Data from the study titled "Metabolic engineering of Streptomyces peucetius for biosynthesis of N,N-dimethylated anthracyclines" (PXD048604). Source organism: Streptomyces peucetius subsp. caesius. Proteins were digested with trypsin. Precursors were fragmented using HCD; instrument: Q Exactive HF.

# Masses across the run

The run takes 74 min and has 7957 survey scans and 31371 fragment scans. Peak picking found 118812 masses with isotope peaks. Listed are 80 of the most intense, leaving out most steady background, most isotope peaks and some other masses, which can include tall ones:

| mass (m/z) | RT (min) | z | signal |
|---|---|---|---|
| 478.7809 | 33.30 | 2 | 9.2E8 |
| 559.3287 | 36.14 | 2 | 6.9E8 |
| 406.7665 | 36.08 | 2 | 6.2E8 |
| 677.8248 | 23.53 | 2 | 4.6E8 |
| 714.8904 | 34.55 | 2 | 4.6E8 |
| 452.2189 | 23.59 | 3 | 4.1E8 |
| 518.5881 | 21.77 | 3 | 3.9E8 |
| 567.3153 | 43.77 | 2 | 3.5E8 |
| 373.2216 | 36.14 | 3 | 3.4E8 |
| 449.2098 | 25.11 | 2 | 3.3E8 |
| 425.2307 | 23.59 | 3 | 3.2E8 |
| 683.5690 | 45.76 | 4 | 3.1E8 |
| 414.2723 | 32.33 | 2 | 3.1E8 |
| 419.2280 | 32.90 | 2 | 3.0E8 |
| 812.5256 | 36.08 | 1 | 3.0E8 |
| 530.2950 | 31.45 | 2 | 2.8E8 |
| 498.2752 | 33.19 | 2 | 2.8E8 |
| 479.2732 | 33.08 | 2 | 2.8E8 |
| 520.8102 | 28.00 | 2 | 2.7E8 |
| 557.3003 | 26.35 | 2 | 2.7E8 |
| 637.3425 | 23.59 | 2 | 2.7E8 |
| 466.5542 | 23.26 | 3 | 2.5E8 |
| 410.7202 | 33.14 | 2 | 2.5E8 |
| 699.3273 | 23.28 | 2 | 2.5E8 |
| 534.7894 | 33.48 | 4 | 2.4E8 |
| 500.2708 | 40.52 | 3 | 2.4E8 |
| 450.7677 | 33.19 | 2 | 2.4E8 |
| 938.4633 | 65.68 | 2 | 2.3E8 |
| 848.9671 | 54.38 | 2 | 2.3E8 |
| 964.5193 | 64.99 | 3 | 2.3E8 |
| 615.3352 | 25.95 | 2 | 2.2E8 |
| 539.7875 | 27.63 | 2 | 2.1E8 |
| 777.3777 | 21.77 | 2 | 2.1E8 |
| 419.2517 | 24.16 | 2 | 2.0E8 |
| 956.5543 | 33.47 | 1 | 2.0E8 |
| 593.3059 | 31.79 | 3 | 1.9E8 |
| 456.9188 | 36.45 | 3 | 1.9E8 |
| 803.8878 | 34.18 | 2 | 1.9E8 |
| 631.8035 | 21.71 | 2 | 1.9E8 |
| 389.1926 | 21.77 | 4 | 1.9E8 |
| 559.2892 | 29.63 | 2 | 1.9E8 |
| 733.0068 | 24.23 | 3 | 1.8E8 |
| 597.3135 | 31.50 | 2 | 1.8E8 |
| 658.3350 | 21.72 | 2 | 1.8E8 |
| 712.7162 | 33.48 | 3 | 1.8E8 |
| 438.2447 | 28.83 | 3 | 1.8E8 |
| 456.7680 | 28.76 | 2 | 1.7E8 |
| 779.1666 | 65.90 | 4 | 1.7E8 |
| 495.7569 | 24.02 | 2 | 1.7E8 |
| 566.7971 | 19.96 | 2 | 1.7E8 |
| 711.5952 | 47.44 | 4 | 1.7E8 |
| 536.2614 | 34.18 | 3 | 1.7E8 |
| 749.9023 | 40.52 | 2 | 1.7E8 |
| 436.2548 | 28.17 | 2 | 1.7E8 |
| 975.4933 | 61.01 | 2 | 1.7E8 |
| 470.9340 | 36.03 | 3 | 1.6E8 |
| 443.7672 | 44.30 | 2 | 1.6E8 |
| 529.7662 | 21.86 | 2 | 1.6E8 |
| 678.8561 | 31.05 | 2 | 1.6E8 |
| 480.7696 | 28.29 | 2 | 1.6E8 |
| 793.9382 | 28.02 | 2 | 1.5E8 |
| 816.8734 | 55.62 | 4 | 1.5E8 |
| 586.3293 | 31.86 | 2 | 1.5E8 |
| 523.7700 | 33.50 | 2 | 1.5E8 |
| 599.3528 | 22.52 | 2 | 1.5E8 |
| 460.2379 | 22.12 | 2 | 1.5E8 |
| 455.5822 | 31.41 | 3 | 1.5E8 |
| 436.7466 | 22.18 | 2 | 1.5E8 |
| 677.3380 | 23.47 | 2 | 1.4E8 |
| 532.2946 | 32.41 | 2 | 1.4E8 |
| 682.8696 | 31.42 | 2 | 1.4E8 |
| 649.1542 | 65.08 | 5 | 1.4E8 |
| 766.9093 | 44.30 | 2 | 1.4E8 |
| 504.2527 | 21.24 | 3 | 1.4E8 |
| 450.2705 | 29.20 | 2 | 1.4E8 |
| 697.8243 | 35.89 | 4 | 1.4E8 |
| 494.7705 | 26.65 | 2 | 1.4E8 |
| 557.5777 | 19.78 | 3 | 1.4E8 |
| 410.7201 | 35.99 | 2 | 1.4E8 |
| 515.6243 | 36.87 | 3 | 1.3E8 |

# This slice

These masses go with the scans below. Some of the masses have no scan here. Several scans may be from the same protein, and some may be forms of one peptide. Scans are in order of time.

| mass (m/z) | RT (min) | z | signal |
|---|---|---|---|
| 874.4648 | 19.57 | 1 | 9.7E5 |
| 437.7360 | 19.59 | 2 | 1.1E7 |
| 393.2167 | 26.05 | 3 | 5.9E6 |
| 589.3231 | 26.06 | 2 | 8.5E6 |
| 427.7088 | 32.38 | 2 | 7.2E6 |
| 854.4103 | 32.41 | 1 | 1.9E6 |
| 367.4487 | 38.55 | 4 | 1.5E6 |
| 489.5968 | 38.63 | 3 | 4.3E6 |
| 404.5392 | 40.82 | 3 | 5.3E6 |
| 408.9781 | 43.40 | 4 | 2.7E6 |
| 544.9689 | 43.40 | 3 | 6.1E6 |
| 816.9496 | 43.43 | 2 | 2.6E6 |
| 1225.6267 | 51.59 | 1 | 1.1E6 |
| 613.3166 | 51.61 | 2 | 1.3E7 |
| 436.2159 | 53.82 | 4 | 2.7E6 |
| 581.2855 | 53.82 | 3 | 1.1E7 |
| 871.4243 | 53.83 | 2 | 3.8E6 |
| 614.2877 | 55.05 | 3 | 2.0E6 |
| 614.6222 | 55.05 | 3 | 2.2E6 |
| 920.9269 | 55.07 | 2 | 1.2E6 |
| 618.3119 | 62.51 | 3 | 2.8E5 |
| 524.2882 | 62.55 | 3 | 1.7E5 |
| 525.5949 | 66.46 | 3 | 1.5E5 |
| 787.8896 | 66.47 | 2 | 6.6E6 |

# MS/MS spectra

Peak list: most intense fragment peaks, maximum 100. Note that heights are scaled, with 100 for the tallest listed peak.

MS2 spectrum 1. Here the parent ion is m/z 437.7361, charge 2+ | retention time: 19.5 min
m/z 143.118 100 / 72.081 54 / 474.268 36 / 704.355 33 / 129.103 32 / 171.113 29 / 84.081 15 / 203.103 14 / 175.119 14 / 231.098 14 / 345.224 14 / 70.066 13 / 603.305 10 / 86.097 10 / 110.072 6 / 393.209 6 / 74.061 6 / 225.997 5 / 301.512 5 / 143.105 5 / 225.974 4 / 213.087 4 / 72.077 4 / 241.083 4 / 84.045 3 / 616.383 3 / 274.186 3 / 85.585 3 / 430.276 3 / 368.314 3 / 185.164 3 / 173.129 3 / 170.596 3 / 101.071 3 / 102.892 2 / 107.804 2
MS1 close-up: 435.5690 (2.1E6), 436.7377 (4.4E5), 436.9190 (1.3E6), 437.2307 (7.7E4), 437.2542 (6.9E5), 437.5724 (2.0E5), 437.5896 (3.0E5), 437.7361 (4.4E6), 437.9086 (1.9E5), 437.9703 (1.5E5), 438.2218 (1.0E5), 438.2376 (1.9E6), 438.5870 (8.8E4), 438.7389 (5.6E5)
Labelled peaks:
175.119: y1 +R
274.186: y2 +V
345.224: y3 +A
474.268: y4 +E
603.305: y5 +E
704.355: y6 +T
171.113: b2 +AV
393.209: y7-H2O^2
143.118: a2
203.103: internal TE-CO
213.087: internal TE-H2O
231.098: internal TE
72.081: immonium V
74.061: immonium T
84.045: immonium E-H2O
Putative IDs:
#1 AVTEEAVR, 99%
Protein: DUF6421 family protein (OGH68_04270, A0ABY6I411)

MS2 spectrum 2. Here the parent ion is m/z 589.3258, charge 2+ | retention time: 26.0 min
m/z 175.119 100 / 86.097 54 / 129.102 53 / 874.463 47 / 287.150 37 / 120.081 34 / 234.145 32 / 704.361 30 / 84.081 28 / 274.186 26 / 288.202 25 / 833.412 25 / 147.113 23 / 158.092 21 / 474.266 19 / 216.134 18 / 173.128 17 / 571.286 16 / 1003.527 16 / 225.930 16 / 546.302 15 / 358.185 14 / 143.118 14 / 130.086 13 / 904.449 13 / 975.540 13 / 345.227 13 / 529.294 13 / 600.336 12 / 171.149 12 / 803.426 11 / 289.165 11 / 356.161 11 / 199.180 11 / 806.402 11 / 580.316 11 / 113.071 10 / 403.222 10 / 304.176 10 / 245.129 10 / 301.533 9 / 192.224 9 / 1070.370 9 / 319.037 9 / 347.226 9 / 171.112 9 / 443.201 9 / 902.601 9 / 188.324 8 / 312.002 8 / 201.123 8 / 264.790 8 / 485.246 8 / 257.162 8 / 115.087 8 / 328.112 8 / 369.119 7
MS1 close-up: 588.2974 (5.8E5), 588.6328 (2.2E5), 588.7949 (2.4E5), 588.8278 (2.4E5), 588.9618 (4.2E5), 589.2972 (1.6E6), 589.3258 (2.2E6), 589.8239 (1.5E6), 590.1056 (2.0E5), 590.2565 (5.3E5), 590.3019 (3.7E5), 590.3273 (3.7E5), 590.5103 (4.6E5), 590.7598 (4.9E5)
Against scan 1, the neutral mass is about 303.18 Da heavier. Shared peaks include that scan's y1, y2, y3 and y4.
Labelled peaks:
175.119: y1 +R
274.186: y2 +V
345.227: y3 +A
474.266: y4 +E
803.426: y7 +VTE
874.463: y8 +A
304.176: b2 +FR
704.361: b6
833.412: b7 +E
904.449: b8 +A
1003.527: b9 +V
158.092: y1-NH3
257.162: y2-NH3
287.150: b2-NH3
358.185: b3-NH3
580.316: precursor-H2O^2
143.118: internal AV-CO
171.112: internal AV
173.128: internal VT-CO
201.123: internal VT
120.081: immonium F
Putative IDs:
#1 FRAVTEEAVR, 90%
Protein: DUF6421 family protein (OGH68_04270, A0ABY6I411)

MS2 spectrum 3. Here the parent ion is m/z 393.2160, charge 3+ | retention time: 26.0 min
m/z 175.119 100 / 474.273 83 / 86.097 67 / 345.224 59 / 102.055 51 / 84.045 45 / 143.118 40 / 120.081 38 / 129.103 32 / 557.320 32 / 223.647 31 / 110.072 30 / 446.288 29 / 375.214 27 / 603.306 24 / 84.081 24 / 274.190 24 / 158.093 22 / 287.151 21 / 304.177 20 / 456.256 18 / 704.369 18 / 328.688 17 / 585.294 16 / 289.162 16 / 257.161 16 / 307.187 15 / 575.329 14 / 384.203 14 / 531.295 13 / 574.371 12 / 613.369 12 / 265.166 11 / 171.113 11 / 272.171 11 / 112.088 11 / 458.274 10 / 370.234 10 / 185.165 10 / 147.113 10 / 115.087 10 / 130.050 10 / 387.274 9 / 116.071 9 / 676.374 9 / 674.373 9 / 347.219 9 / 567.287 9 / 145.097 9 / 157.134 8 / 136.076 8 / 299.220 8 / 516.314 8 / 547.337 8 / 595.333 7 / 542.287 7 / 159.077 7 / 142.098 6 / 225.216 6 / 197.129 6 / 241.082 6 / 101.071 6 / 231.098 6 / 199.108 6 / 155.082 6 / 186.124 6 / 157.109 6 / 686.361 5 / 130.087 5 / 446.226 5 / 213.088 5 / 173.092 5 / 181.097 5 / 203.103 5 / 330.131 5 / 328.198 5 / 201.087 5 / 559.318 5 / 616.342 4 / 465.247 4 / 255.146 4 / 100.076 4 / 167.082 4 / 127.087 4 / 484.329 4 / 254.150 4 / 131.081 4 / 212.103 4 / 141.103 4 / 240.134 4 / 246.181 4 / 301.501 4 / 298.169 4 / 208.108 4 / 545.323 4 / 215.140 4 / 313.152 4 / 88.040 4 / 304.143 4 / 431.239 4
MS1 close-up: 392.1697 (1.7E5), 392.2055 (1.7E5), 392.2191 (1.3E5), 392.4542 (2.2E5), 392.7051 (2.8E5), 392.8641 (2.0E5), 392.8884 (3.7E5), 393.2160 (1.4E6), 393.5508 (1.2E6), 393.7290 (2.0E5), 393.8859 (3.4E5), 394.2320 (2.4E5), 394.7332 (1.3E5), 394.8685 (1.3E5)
Same neutral mass as scan 2, at another charge and at about the same time. Shared peaks include scan 2's b2, b6, y1, y2, y3 and y4.
Labelled peaks:
175.119: y1 +R
274.190: y2 +V
345.224: y3 +A
474.273: y4 +E
603.306: y5 +E
304.177: b2 +FR
375.214: b3 +A
575.329: b5 +VT
704.369: b6 +E
157.109: y1-H2O
158.093: y1-NH3
257.161: y2-NH3
328.198: y3-NH3
456.256: y4-H2O
585.294: y5-H2O
287.151: b2-NH3
557.320: b5-H2O
686.361: b6-H2O
347.219: a3
547.337: a5
676.374: a6
330.131: internal EEA
84.045: immonium E-H2O
102.055: immonium E
112.088: immonium R-NH3
120.081: immonium F
Putative IDs:
#1 FRAVTEEAVR, 99%
Protein: DUF6421 family protein (OGH68_04270, A0ABY6I411)

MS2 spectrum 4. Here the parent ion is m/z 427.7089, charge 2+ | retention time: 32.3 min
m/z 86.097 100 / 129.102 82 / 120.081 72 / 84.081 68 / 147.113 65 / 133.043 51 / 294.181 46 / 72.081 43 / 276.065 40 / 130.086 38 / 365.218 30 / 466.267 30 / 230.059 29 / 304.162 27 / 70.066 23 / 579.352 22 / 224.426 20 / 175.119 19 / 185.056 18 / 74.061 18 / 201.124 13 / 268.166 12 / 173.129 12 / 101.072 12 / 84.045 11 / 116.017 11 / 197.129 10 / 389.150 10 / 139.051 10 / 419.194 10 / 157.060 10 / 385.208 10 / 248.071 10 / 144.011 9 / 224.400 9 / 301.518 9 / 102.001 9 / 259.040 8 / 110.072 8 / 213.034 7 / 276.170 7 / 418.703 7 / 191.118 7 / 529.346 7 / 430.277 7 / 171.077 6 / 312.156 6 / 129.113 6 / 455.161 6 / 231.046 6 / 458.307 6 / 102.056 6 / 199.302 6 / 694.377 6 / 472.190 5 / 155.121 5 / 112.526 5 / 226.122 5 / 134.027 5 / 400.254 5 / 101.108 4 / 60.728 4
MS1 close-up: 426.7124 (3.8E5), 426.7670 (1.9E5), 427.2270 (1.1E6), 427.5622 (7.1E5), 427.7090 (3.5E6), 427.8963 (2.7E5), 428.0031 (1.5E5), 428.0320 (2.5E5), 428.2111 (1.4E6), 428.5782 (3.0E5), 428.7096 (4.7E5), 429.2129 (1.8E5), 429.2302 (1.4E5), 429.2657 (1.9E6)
Labelled peaks:
147.113: y1 +K
294.181: y2 +F
365.218: y3 +A
466.267: y4 +T
579.352: y5 +L
694.377: y6 +D
276.065: b2 +C[Carbamidomethyl]D
389.150: b3 +L
129.102: y1-H2O
130.086: y1-NH3
276.170: y2-H2O
472.190: b4-H2O
133.043: a1
248.071: a2
418.703: precursor-H2O^2
419.194: precursor-NH3^2
74.061: immonium T
84.081: immonium K-NH3
86.097: immonium L/I
101.108: immonium K
120.081: immonium F
Putative IDs:
#1 C[Carbamidomethyl]DLTAFK, 99%
Protein: DUF6421 family protein (OGH68_04270, A0ABY6I411)

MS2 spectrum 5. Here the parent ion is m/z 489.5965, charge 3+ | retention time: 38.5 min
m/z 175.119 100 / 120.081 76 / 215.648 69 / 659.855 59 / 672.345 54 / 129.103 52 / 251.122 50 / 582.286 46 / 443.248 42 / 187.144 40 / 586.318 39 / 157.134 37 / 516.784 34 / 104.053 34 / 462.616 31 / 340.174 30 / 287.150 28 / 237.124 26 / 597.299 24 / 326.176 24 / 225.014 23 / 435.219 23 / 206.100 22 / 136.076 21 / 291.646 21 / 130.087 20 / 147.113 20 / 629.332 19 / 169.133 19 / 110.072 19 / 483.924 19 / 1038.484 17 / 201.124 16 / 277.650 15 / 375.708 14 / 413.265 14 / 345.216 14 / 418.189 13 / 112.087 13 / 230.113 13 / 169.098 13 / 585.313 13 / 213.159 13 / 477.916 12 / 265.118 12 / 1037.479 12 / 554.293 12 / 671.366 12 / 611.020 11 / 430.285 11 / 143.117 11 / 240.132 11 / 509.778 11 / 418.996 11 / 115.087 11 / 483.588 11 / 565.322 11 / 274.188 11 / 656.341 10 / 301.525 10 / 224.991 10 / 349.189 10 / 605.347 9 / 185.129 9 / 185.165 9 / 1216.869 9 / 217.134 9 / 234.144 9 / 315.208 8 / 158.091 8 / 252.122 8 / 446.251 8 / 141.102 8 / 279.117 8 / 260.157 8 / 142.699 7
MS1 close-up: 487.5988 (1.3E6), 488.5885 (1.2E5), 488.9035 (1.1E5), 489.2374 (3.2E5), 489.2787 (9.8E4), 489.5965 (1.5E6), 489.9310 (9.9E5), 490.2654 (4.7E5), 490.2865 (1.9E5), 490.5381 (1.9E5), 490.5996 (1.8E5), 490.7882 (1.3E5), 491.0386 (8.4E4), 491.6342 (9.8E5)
Labelled peaks:
175.119: y1 +R
274.188: y2 +V
430.285: y3 +R
215.648: y3^2
443.248: y8^2
516.784: y9^2 +F
279.117: b2 +MF
435.219: b3 +R
582.286: b4 +F
291.646: b4^2
340.174: b5^2 +P
1037.479: b9
597.299: b10^2 +R
158.091: y1-NH3
413.265: y3-NH3
585.313: y5-NH3
671.366: y6-H2O
672.345: y6-NH3
586.318: y10-NH3^2
659.855: y11-NH3^2
418.189: b3-NH3
251.122: a2
554.293: a4
483.588: precursor-H2O^3
483.924: precursor-NH3^3
104.053: immonium M
112.087: immonium R-NH3
120.081: immonium F
Putative IDs:
#1 MFRFPVSGDRVR, 99%
Protein: DUF6421 family protein (OGH68_04270, A0ABY6I411)

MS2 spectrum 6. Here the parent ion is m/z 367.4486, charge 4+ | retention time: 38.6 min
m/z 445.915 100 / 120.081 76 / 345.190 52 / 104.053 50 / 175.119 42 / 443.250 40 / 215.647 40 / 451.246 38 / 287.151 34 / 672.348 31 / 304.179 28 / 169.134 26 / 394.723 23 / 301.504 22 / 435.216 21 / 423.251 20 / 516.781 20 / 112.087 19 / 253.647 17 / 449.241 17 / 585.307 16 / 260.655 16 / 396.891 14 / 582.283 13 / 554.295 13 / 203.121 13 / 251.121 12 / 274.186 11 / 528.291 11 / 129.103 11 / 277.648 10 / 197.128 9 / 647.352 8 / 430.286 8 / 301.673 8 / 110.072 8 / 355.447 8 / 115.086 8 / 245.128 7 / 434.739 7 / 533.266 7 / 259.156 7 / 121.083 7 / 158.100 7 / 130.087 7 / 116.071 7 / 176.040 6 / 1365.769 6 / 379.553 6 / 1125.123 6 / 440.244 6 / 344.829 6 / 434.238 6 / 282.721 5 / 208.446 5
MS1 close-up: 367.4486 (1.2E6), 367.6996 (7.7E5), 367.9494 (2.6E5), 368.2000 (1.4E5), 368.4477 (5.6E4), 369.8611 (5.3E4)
Same neutral mass as scan 5, in a different charge state and at about the same time. Shared peaks include scan 5's b3, b4, y1, y2, y3, y3^2, y8^2 and y9^2.
Labelled peaks:
175.119: y1 +R
274.186: y2 +V
430.286: y3 +R
215.647: y3^2
301.673: y5^2 +GD
345.190: y6^2 +S
394.723: y7^2 +V
443.250: y8^2 +P
516.781: y9^2 +F
396.891: y10^3 +R
445.915: y11^3 +F
435.216: b3 +MFR
582.283: b4 +F
528.291: y4-NH3
585.307: y5-NH3
672.348: y6-NH3
434.238: y8-H2O^2
434.739: y8-NH3^2
251.121: a2
554.295: a4
169.134: internal PV-CO
197.128: internal PV
245.128: internal FP
304.179: internal FR
451.246: internal FRF
104.053: immonium M
112.087: immonium R-NH3
120.081: immonium F
121.083: immonium F isotope
Putative IDs:
#1 MFRFPVSGDRVR, 99%
Protein: DUF6421 family protein (OGH68_04270, A0ABY6I411)

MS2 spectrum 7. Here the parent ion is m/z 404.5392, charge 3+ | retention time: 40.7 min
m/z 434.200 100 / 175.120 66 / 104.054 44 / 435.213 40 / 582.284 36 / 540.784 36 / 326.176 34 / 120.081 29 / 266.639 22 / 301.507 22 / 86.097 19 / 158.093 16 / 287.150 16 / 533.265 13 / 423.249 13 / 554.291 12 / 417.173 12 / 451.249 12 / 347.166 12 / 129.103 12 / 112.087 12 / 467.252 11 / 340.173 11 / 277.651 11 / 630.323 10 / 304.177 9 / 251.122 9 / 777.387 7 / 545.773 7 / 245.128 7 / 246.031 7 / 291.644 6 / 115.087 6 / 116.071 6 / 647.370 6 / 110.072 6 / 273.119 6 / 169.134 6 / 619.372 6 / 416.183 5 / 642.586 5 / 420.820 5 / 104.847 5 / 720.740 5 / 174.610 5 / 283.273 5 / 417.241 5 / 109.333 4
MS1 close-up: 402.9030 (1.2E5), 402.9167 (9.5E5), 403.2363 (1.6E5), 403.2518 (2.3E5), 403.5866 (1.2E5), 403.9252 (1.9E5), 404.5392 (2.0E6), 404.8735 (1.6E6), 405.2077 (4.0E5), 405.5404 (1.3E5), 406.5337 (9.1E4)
Relative to scan 6, this peptide measures about 255.17 Da lighter. Shared peaks include that scan's b3, b4 and y1.
Labelled peaks:
175.120: y1 +R
347.166: y3 +GD
434.200: y4 +S
533.265: y5 +V
630.323: y6 +P
777.387: y7 +F
467.252: y8^2 +R
540.784: y9^2 +F
435.213: b3 +MFR
582.284: b4 +F
291.644: b4^2
340.173: b5^2 +P
158.093: y1-NH3
273.119: y2-NH3
416.183: y4-H2O
417.173: y4-NH3
251.122: a2
554.291: a4
245.128: internal FP
304.177: internal FR
104.054: immonium M
112.087: immonium R-NH3
120.081: immonium F
Putative IDs:
#1 MFRFPVSGDR, 99%
Protein: DUF6421 family protein (OGH68_04270, A0ABY6I411)

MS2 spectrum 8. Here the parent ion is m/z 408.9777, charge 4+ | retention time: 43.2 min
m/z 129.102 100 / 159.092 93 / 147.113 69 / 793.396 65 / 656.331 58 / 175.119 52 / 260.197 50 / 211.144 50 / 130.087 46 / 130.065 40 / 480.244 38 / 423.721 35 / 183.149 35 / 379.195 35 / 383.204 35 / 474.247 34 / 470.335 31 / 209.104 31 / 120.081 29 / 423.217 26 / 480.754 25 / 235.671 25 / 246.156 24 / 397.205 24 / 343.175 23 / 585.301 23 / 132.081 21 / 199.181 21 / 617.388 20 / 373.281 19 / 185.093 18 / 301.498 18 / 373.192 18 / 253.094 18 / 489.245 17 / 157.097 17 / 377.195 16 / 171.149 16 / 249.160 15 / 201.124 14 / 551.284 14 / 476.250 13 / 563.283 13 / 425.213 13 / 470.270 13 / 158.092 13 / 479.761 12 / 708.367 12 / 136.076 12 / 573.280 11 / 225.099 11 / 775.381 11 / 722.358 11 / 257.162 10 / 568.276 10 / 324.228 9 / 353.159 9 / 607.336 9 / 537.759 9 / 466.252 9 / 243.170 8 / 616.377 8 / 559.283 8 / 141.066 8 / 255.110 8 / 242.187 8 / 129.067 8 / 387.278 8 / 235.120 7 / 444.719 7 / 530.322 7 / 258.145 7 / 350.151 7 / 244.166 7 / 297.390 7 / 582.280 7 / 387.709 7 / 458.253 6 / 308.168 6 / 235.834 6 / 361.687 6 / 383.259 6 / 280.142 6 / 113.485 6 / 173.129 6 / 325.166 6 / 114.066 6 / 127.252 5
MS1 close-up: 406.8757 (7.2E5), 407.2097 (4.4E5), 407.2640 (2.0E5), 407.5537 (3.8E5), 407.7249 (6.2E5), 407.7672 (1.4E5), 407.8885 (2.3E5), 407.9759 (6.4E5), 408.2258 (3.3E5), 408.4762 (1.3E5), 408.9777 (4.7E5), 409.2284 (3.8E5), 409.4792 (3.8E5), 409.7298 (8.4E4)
Labelled peaks:
147.113: y1 +K
260.197: y2 +L
373.281: y3 +L
470.335: y4 +P
235.671: y4^2
343.175: b3 +ADR
656.331: b6 +VVD
793.396: b7 +H
397.205: b7^2
489.245: b9^2 +PS
582.280: b10^2 +W
129.102: y1-H2O
130.087: y1-NH3
242.187: y2-H2O
243.170: y2-NH3
325.166: b3-H2O
425.213: b4-NH3
775.381: b7-H2O
480.244: b9-H2O^2
573.280: b10-H2O^2
324.228: internal PLL
470.270: internal DRVV
159.092: immonium W
Putative IDs:
#1 ADRVVDHPSWPLLK, 99%
Protein: DUF6421 family protein (OGH68_04270, A0ABY6I411)
Apparently also in the isolation window: AHATLVDHLVPPMAR [z=4] - y1 175.119, b2 209.104, y2 246.156, b3 280.142, y3 377.195, y4 474.247, b7 708.367

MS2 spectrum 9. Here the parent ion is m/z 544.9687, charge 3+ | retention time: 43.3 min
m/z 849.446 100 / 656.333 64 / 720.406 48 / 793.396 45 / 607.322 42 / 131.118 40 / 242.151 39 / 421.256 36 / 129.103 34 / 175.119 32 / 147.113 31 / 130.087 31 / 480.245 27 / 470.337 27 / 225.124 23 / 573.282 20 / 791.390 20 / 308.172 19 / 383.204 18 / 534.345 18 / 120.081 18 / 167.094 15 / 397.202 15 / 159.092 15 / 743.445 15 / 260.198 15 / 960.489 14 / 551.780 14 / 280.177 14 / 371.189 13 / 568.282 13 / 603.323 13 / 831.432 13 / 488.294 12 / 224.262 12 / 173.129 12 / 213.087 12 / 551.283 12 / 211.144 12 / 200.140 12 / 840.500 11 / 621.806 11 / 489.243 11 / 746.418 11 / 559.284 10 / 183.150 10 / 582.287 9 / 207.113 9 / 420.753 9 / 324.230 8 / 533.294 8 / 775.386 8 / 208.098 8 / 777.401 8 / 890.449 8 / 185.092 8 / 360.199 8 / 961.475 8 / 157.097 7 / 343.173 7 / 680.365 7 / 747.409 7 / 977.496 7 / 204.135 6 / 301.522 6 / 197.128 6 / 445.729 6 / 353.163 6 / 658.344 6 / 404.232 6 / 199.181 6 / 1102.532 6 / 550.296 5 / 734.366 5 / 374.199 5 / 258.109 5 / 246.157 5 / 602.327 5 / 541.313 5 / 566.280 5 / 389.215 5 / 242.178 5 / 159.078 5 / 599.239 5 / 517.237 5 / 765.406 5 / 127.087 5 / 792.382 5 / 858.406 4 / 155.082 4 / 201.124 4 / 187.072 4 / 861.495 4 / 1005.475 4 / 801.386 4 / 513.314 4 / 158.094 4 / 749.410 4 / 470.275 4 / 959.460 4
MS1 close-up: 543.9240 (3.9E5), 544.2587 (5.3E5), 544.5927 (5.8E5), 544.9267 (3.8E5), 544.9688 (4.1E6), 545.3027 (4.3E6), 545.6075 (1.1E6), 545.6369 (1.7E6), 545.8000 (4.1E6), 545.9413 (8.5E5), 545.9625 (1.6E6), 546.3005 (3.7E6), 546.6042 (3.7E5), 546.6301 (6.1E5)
Same neutral mass as scan 8, at another charge and at about the same time. Shared peaks include scan 8's b6, b7, b7^2, b9^2, b10^2, y1, y2 and y4.
Labelled peaks:
147.113: y1 +K
260.198: y2 +L
470.337: y4 +PL
743.445: y6 +SW
840.500: y7 +P
420.753: y7^2
187.072: b2 +AD
343.173: b3 +R
541.313: b5 +VV
656.333: b6 +D
793.396: b7 +H
397.202: b7^2
890.449: b8 +P
445.729: b8^2
489.243: b9^2 +S
582.287: b10^2 +W
129.103: y1-H2O
130.087: y1-NH3
775.386: b7-H2O
480.245: b9-H2O^2
573.282: b10-H2O^2
621.806: b11-H2O^2
159.078: a2
513.314: a5
765.406: a7
324.230: internal PLL
470.275: internal DRVV
159.092: immonium W
Putative IDs:
#1 ADRVVDHPSWPLLK, 99%
Protein: DUF6421 family protein (OGH68_04270, A0ABY6I411)
Apparently also in the isolation window: LQELGEFVR [z=2] - y1 175.119, b2 242.151, y3 421.256, y4 550.296, y5 607.322, y6 720.406, y7 849.446

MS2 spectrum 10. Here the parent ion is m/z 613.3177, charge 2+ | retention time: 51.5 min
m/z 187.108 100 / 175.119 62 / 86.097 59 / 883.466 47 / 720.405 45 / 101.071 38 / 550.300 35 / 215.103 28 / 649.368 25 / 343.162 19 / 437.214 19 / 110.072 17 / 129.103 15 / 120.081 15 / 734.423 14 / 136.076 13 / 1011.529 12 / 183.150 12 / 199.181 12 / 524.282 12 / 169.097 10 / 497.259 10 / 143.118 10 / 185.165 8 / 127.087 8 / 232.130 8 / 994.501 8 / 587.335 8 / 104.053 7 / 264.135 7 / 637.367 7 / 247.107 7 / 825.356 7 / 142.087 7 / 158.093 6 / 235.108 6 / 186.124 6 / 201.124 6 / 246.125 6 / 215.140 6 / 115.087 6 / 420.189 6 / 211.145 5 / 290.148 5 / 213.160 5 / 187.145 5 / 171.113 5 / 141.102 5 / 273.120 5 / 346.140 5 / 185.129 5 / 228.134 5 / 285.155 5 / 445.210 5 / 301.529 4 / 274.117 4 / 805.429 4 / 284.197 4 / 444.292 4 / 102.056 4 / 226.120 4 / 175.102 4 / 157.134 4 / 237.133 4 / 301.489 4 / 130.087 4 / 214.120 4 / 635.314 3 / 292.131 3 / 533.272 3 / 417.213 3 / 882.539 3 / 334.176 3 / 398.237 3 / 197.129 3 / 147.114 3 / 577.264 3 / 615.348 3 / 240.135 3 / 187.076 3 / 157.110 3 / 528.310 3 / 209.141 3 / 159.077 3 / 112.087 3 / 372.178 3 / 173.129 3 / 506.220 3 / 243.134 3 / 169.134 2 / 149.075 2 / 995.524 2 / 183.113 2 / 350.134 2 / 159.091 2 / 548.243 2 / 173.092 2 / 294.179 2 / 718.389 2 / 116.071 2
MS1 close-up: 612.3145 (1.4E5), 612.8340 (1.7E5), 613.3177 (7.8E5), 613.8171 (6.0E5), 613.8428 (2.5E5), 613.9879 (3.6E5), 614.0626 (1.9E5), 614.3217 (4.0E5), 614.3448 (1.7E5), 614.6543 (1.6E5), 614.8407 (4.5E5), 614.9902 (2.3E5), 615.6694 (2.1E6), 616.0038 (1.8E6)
Labelled peaks:
175.119: y1 +R
290.148: y2 +D
437.214: y3 +F
550.300: y4 +L
649.368: y5 +V
720.405: y6 +A
883.466: y7 +Y
1011.529: y8 +Q
215.103: b2 +DV
343.162: b3 +Q
506.220: b4 +Y
577.264: b5 +A
157.110: y1-H2O
158.093: y1-NH3
273.120: y2-NH3
420.189: y3-NH3
533.272: y4-NH3
994.501: y8-NH3
497.259: y8-H2O^2
187.108: a2
143.118: internal AV-CO
171.113: internal AV
185.165: internal VL-CO
213.160: internal VL
228.134: internal VQ
235.108: internal YA
264.135: internal QY-CO
284.197: internal AVL
292.131: internal QY
334.176: internal YAV
86.097: immonium L/I
101.071: immonium Q
112.087: immonium R-NH3
120.081: immonium F
136.076: immonium Y
Putative IDs:
#1 DVQYAVLFDR, 99%
Protein: DUF6421 family protein (OGH68_04270, A0ABY6I411)

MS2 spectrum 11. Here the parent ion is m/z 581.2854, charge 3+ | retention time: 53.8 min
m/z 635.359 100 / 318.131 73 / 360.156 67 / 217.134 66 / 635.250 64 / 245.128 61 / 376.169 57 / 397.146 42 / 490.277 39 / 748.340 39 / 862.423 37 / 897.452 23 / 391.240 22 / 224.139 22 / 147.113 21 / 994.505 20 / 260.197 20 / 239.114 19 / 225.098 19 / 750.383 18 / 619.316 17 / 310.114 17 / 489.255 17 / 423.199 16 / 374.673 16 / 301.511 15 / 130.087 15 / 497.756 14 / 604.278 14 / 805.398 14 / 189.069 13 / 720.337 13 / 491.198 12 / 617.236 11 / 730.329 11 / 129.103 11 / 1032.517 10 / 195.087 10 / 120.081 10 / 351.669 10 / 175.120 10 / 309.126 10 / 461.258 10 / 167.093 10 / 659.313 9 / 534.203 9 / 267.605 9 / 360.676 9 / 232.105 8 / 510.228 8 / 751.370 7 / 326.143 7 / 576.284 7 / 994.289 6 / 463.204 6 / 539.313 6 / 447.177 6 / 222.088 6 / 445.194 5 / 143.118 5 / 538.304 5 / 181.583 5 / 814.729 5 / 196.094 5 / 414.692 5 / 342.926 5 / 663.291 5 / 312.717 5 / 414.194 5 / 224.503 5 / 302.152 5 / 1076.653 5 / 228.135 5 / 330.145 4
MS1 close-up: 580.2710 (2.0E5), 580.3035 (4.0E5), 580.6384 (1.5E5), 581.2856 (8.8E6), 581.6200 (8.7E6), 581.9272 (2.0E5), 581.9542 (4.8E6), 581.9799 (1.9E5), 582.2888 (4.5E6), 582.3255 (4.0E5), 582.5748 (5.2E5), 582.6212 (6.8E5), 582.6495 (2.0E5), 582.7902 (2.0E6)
Labelled peaks:
147.113: y1 +K
260.197: y2 +I
391.240: y3 +M
538.304: y4 +F
635.359: y5 +P
750.383: y6 +D
897.452: y7 +F
994.505: y8 +P
497.756: y8^2
239.114: b2 +TH
326.143: b3 +S
463.204: b4 +H
232.105: b4^2
635.250: b6 +GD
318.131: b6^2
748.340: b7 +L
374.673: b7^2
423.199: b8^2 +P
129.103: y1-H2O
130.087: y1-NH3
445.194: b4-H2O
617.236: b6-H2O
309.126: b6-H2O^2
730.329: b7-H2O
414.194: b8-H2O^2
720.337: a7
167.093: internal HG-CO
195.087: internal HG
217.134: internal PF-CO
225.098: internal HS
245.128: internal PF
310.114: internal HGD
360.156: internal PFD
376.169: internal PFM
397.146: internal SHGD
489.255: internal PFMI
491.198: internal DPFM
604.278: internal PFDPF
120.081: immonium F
414.692: b8-H2O^2 isotope
Putative IDs:
#1 THSHGDLPFDPFMIK, 99%
Protein: DUF6421 family protein (OGH68_04270, A0ABY6I411)

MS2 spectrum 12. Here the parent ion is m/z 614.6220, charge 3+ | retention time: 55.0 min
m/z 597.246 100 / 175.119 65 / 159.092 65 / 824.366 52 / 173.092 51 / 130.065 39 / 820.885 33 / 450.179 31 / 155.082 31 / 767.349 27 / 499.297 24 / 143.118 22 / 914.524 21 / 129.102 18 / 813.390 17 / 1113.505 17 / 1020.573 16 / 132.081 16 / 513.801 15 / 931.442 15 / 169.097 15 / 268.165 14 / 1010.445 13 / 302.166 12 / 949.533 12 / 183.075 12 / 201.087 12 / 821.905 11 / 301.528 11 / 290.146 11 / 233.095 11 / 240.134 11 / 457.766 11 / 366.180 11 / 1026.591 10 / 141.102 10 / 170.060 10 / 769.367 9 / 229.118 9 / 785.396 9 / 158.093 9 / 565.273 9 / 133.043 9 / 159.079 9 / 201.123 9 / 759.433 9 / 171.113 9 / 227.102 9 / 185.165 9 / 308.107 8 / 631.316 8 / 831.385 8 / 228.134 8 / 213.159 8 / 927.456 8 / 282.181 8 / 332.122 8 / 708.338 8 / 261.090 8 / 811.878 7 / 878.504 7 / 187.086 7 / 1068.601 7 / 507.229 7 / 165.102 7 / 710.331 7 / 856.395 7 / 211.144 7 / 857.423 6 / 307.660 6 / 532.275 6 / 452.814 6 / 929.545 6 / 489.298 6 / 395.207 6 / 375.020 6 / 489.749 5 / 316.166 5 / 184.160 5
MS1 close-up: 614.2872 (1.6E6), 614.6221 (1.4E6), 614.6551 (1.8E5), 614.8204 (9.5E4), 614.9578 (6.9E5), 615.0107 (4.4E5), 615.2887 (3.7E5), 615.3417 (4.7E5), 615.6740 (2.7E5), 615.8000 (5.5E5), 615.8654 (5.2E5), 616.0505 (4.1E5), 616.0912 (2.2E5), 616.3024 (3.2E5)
Labelled peaks:
175.119: y1 +R
290.146: y2 +D
450.179: y3 +C[Carbamidomethyl]
597.246: y4 +F
710.331: y5 +I
767.349: y6 +G
824.366: y7 +G
1010.445: y8 +W
820.885: y13^2
856.395: y14^2 +A
201.087: b2 +EA
831.385: b7
158.093: y1-NH3
811.878: y13-H2O^2
183.075: b2-H2O
565.273: b5-H2O
813.390: b7-H2O
1113.505: b10-H2O
173.092: a2
141.102: internal AP-CO
143.118: internal GI-CO
169.097: internal AP
171.113: internal GI
227.102: internal PE
228.134: internal GGI
308.107: internal FC[Carbamidomethyl]
631.316: internal PERFT
133.043: immonium C(cam)
159.092: immonium W
Putative IDs:
#1 EAPERFTWGGIFC[Carbamidomethyl]DR with an M+1 precursor, 99%
Protein: DUF6421 family protein (OGH68_04270, A0ABY6I411)

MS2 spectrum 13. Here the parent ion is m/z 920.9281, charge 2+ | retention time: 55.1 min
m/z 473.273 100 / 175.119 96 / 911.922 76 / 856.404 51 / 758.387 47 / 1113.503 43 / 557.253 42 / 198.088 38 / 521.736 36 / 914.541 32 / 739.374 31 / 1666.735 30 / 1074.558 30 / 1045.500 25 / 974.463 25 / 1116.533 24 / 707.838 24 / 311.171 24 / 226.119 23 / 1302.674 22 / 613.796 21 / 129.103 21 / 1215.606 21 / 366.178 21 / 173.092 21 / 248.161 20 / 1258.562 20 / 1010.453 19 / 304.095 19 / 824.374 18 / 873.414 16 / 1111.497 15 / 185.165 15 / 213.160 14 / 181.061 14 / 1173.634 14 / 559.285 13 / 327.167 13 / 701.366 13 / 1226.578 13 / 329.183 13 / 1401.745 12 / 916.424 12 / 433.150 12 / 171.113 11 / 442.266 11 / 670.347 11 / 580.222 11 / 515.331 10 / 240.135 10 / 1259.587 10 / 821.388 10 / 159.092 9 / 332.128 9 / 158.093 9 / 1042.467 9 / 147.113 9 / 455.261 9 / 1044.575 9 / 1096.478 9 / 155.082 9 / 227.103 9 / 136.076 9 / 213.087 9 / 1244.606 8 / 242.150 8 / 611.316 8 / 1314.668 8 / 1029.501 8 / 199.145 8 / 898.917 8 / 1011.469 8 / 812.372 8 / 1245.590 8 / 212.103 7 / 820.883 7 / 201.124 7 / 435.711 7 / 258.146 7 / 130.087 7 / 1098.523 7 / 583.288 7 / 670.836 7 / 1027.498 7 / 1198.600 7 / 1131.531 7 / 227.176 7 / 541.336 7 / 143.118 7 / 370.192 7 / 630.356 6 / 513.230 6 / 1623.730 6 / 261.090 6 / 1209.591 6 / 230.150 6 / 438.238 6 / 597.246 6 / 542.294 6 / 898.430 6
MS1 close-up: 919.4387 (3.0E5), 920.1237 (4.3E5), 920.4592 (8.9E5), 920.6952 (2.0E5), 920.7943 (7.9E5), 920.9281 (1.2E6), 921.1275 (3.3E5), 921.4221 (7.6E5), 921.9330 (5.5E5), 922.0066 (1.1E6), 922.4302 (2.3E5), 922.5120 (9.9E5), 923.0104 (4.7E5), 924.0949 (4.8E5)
Labelled peaks:
175.119: y1 +R
597.246: y4 +FC[Carbamidomethyl]D
824.374: y7 +GGI
1010.453: y8 +W
1111.497: y9 +T
1258.562: y10 +F
707.838: y11^2 +R
820.883: y13^2 +PE
856.404: y14^2 +A
583.288: b5
1131.531: b10
1244.606: b11 +I
1666.735: b14 +FC[Carbamidomethyl]D
158.093: y1-NH3
433.150: y3-NH3
580.222: y4-NH3
1623.730: y13-NH3
812.372: y13-NH3^2
1113.503: b10-H2O
613.796: b11-H2O^2
173.092: a2
911.922: precursor-H2O^2
159.092: immonium W
821.388: y13^2 isotope
Putative IDs:
#1 EAPERFTWGGIFC[Carbamidomethyl]DR, 99%
Protein: DUF6421 family protein (OGH68_04270, A0ABY6I411)

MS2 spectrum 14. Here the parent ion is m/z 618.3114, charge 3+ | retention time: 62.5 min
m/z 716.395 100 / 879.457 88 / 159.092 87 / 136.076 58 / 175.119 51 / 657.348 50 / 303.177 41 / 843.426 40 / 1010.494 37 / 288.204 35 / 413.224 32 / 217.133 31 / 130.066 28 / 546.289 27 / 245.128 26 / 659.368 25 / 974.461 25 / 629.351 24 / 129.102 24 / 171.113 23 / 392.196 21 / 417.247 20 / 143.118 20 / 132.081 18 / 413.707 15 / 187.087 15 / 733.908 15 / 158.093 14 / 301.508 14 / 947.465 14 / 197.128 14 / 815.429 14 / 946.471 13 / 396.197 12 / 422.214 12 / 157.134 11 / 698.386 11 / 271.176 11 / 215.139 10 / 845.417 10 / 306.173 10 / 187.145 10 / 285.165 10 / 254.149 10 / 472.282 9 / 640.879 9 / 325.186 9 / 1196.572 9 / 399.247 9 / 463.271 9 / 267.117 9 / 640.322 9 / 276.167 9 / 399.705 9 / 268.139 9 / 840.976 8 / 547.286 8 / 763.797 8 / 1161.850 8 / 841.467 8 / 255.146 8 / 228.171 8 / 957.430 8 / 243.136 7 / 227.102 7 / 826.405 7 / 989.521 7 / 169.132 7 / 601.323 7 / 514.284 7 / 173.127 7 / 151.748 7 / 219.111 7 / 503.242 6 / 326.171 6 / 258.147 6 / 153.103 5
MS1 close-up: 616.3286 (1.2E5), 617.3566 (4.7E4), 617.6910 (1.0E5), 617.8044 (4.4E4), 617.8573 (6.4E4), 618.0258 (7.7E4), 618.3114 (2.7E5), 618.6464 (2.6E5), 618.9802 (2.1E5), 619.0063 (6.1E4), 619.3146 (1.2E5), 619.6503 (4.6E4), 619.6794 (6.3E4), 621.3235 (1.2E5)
Labelled peaks:
175.119: y1 +R
288.204: y2 +L
417.247: y3 +E
546.289: y4 +E
659.368: y5 +L
716.395: y6 +G
879.457: y7 +Y
1010.494: y8 +M
1196.572: y9 +W
285.165: b2 +QR
413.224: b3 +Q
657.348: b5 +PF
843.426: b6 +W
422.214: b6^2
974.461: b7 +M
158.093: y1-NH3
271.176: y2-NH3
698.386: y6-H2O
268.139: b2-NH3
396.197: b3-NH3
640.322: b5-NH3
826.405: b6-NH3
413.707: b6-NH3^2
957.430: b7-NH3
629.351: a5
815.429: a6
946.471: a7
143.118: internal GL-CO
171.113: internal GL
215.139: internal LE-CO
217.133: internal PF-CO
243.136: internal LE
245.128: internal PF
136.076: immonium Y
159.092: immonium W
Putative IDs:
#1 QRQPFWMYGLEELR, 99%
Protein: DUF6421 family protein (OGH68_04270, A0ABY6I411)

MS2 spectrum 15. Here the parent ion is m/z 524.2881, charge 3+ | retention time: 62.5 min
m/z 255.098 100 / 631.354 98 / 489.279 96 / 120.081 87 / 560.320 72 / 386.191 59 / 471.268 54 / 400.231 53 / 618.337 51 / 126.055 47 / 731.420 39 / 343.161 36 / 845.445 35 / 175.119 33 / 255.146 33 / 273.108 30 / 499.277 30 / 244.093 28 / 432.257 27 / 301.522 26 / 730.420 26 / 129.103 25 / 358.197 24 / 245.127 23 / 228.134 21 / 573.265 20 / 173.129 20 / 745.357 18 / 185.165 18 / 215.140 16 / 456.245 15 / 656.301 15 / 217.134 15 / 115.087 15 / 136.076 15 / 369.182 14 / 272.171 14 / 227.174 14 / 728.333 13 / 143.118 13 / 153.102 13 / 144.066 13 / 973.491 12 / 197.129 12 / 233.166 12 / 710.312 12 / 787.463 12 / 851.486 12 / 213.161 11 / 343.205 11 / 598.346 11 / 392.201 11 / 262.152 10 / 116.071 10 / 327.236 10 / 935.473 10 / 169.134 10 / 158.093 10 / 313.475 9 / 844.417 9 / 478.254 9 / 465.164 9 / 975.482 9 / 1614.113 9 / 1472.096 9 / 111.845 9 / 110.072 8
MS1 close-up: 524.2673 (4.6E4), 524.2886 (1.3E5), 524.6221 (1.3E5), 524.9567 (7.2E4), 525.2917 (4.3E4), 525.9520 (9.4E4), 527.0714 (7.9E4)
Labelled peaks:
175.119: y1 +R
262.152: y2 +S
432.257: y4 +GI
489.279: y5 +G
560.320: y6 +A
631.354: y7 +A
730.420: y8 +V
845.445: y9 +D
144.066: b1 +[Acetyl]-T
273.108: b2 +E
386.191: b3 +I
499.277: b4 +L
598.346: b5 +V
158.093: y1-NH3
245.127: y2-NH3
471.268: y5-H2O
478.254: y10-H2O^2
255.098: b2-H2O
116.071: a1
358.197: a3
185.165: internal LV-CO
213.161: internal LV
227.174: internal IL
228.134: internal VQ
244.093: internal QD
343.161: internal VQD
456.245: internal LVQD
Putative IDs:
#1 [Acetyl]-TEILVQDVAAGGISR, 99%
Protein: DUF6421 family protein (OGH68_04270, A0ABY6I411)

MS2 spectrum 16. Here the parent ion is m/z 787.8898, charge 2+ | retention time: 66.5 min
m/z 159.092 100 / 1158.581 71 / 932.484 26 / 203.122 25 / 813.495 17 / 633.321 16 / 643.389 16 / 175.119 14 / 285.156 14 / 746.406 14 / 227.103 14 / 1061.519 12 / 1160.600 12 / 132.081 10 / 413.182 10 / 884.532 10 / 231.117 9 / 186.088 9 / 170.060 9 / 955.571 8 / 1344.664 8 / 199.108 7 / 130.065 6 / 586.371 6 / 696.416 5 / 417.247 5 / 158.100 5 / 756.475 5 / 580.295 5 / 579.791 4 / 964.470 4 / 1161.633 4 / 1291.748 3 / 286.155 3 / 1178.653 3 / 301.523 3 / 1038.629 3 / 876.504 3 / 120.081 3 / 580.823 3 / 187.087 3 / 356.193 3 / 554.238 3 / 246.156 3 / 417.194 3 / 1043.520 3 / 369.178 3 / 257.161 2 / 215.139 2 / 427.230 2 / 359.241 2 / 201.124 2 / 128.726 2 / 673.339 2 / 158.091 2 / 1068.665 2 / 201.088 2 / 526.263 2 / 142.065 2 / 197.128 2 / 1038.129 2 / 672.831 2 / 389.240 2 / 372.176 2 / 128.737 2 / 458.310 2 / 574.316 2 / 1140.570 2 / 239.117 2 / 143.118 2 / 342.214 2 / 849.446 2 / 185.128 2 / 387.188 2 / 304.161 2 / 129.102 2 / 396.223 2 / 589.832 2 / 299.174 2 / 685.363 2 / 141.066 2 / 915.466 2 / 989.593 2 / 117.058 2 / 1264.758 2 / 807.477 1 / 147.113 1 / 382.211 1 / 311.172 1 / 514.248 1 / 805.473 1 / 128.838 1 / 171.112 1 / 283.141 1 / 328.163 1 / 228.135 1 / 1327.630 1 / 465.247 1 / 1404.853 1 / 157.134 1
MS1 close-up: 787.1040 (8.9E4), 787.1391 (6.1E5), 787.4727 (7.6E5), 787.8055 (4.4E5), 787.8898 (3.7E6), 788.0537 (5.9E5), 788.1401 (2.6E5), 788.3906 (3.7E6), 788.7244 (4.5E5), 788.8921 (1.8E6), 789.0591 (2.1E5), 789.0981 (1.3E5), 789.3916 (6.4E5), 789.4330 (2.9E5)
Labelled peaks:
175.119: y1 +R
304.161: y2 +E
417.247: y3 +L
633.321: y5 +SE
746.406: y6 +L
932.484: y7 +W
1061.519: y8 +E
1158.581: y9 +P
579.791: y9^2
1344.664: y10 +W
672.831: y10^2
231.117: b2 +MV
417.194: b3 +W
514.248: b4 +P
158.091: y1-NH3
286.155: y2-H2O
915.466: y7-NH3
1043.520: y8-H2O
1140.570: y9-H2O
1327.630: y10-NH3
203.122: a2
199.108: internal PE-CO
201.124: internal LS
227.103: internal PE
372.176: internal ELE
413.182: internal WPE
526.263: internal PEWL
159.092: immonium W
580.295: y9^2 isotope
Putative IDs:
#1 MVWPEWLSELER, 99%
Protein: DUF6421 family protein (OGH68_04270, A0ABY6I411)
Apparently also in the isolation window: GDITLEEAEQALQDFQGQLEK [z=3] - y1 147.113, b4 387.188, y3 389.240, y5 574.316, y7 849.446, y8 964.470

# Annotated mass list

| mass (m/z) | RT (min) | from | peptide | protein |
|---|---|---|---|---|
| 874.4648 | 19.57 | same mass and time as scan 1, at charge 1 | AVTEEAVR | DUF6421 family protein (A0ABY6I411) |
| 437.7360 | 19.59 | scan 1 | AVTEEAVR | DUF6421 family protein (A0ABY6I411) |
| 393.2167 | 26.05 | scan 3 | FRAVTEEAVR | DUF6421 family protein (A0ABY6I411) |
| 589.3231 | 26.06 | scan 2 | FRAVTEEAVR | DUF6421 family protein (A0ABY6I411) |
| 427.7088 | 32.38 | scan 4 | C[Carbamidomethyl]DLTAFK | DUF6421 family protein (A0ABY6I411) |
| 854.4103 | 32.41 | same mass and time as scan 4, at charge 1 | C[Carbamidomethyl]DLTAFK | DUF6421 family protein (A0ABY6I411) |
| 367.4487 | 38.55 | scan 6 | MFRFPVSGDRVR | DUF6421 family protein (A0ABY6I411) |
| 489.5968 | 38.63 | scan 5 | MFRFPVSGDRVR | DUF6421 family protein (A0ABY6I411) |
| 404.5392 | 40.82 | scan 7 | MFRFPVSGDR | DUF6421 family protein (A0ABY6I411) |
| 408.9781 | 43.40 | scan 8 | ADRVVDHPSWPLLK | DUF6421 family protein (A0ABY6I411) |
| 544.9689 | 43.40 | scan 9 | ADRVVDHPSWPLLK | DUF6421 family protein (A0ABY6I411) |
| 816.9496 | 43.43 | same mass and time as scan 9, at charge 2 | ADRVVDHPSWPLLK | DUF6421 family protein (A0ABY6I411) |
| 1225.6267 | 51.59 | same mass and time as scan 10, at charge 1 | DVQYAVLFDR | DUF6421 family protein (A0ABY6I411) |
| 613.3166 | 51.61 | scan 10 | DVQYAVLFDR | DUF6421 family protein (A0ABY6I411) |
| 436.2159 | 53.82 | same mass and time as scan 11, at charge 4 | THSHGDLPFDPFMIK | DUF6421 family protein (A0ABY6I411) |
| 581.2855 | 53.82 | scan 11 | THSHGDLPFDPFMIK | DUF6421 family protein (A0ABY6I411) |
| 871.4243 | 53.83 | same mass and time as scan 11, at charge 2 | THSHGDLPFDPFMIK | DUF6421 family protein (A0ABY6I411) |
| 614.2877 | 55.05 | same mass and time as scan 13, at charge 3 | EAPERFTWGGIFC[Carbamidomethyl]DR | DUF6421 family protein (A0ABY6I411) |
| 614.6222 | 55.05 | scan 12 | EAPERFTWGGIFC[Carbamidomethyl]DR with an M+1 precursor | DUF6421 family protein (A0ABY6I411) |
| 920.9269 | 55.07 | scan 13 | EAPERFTWGGIFC[Carbamidomethyl]DR | DUF6421 family protein (A0ABY6I411) |
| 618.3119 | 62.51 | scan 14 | QRQPFWMYGLEELR | DUF6421 family protein (A0ABY6I411) |
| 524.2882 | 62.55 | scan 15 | [Acetyl]-TEILVQDVAAGGISR | DUF6421 family protein (A0ABY6I411) |
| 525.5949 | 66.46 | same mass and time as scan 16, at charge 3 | MVWPEWLSELER | DUF6421 family protein (A0ABY6I411) |
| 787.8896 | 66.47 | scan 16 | MVWPEWLSELER | DUF6421 family protein (A0ABY6I411) |

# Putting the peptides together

- Scans 1, 2, 3, 4, 5, 6, 7, 8, 9, 10, 11, 12, 13, 14, 15 and 16: 12 peptides of DUF6421 family protein (OGH68_04270, A0ABY6I411). These scans cover residues 2-30, 147-158, 194-208, 213-222, 256-291 and 306-327 of its 465 residues.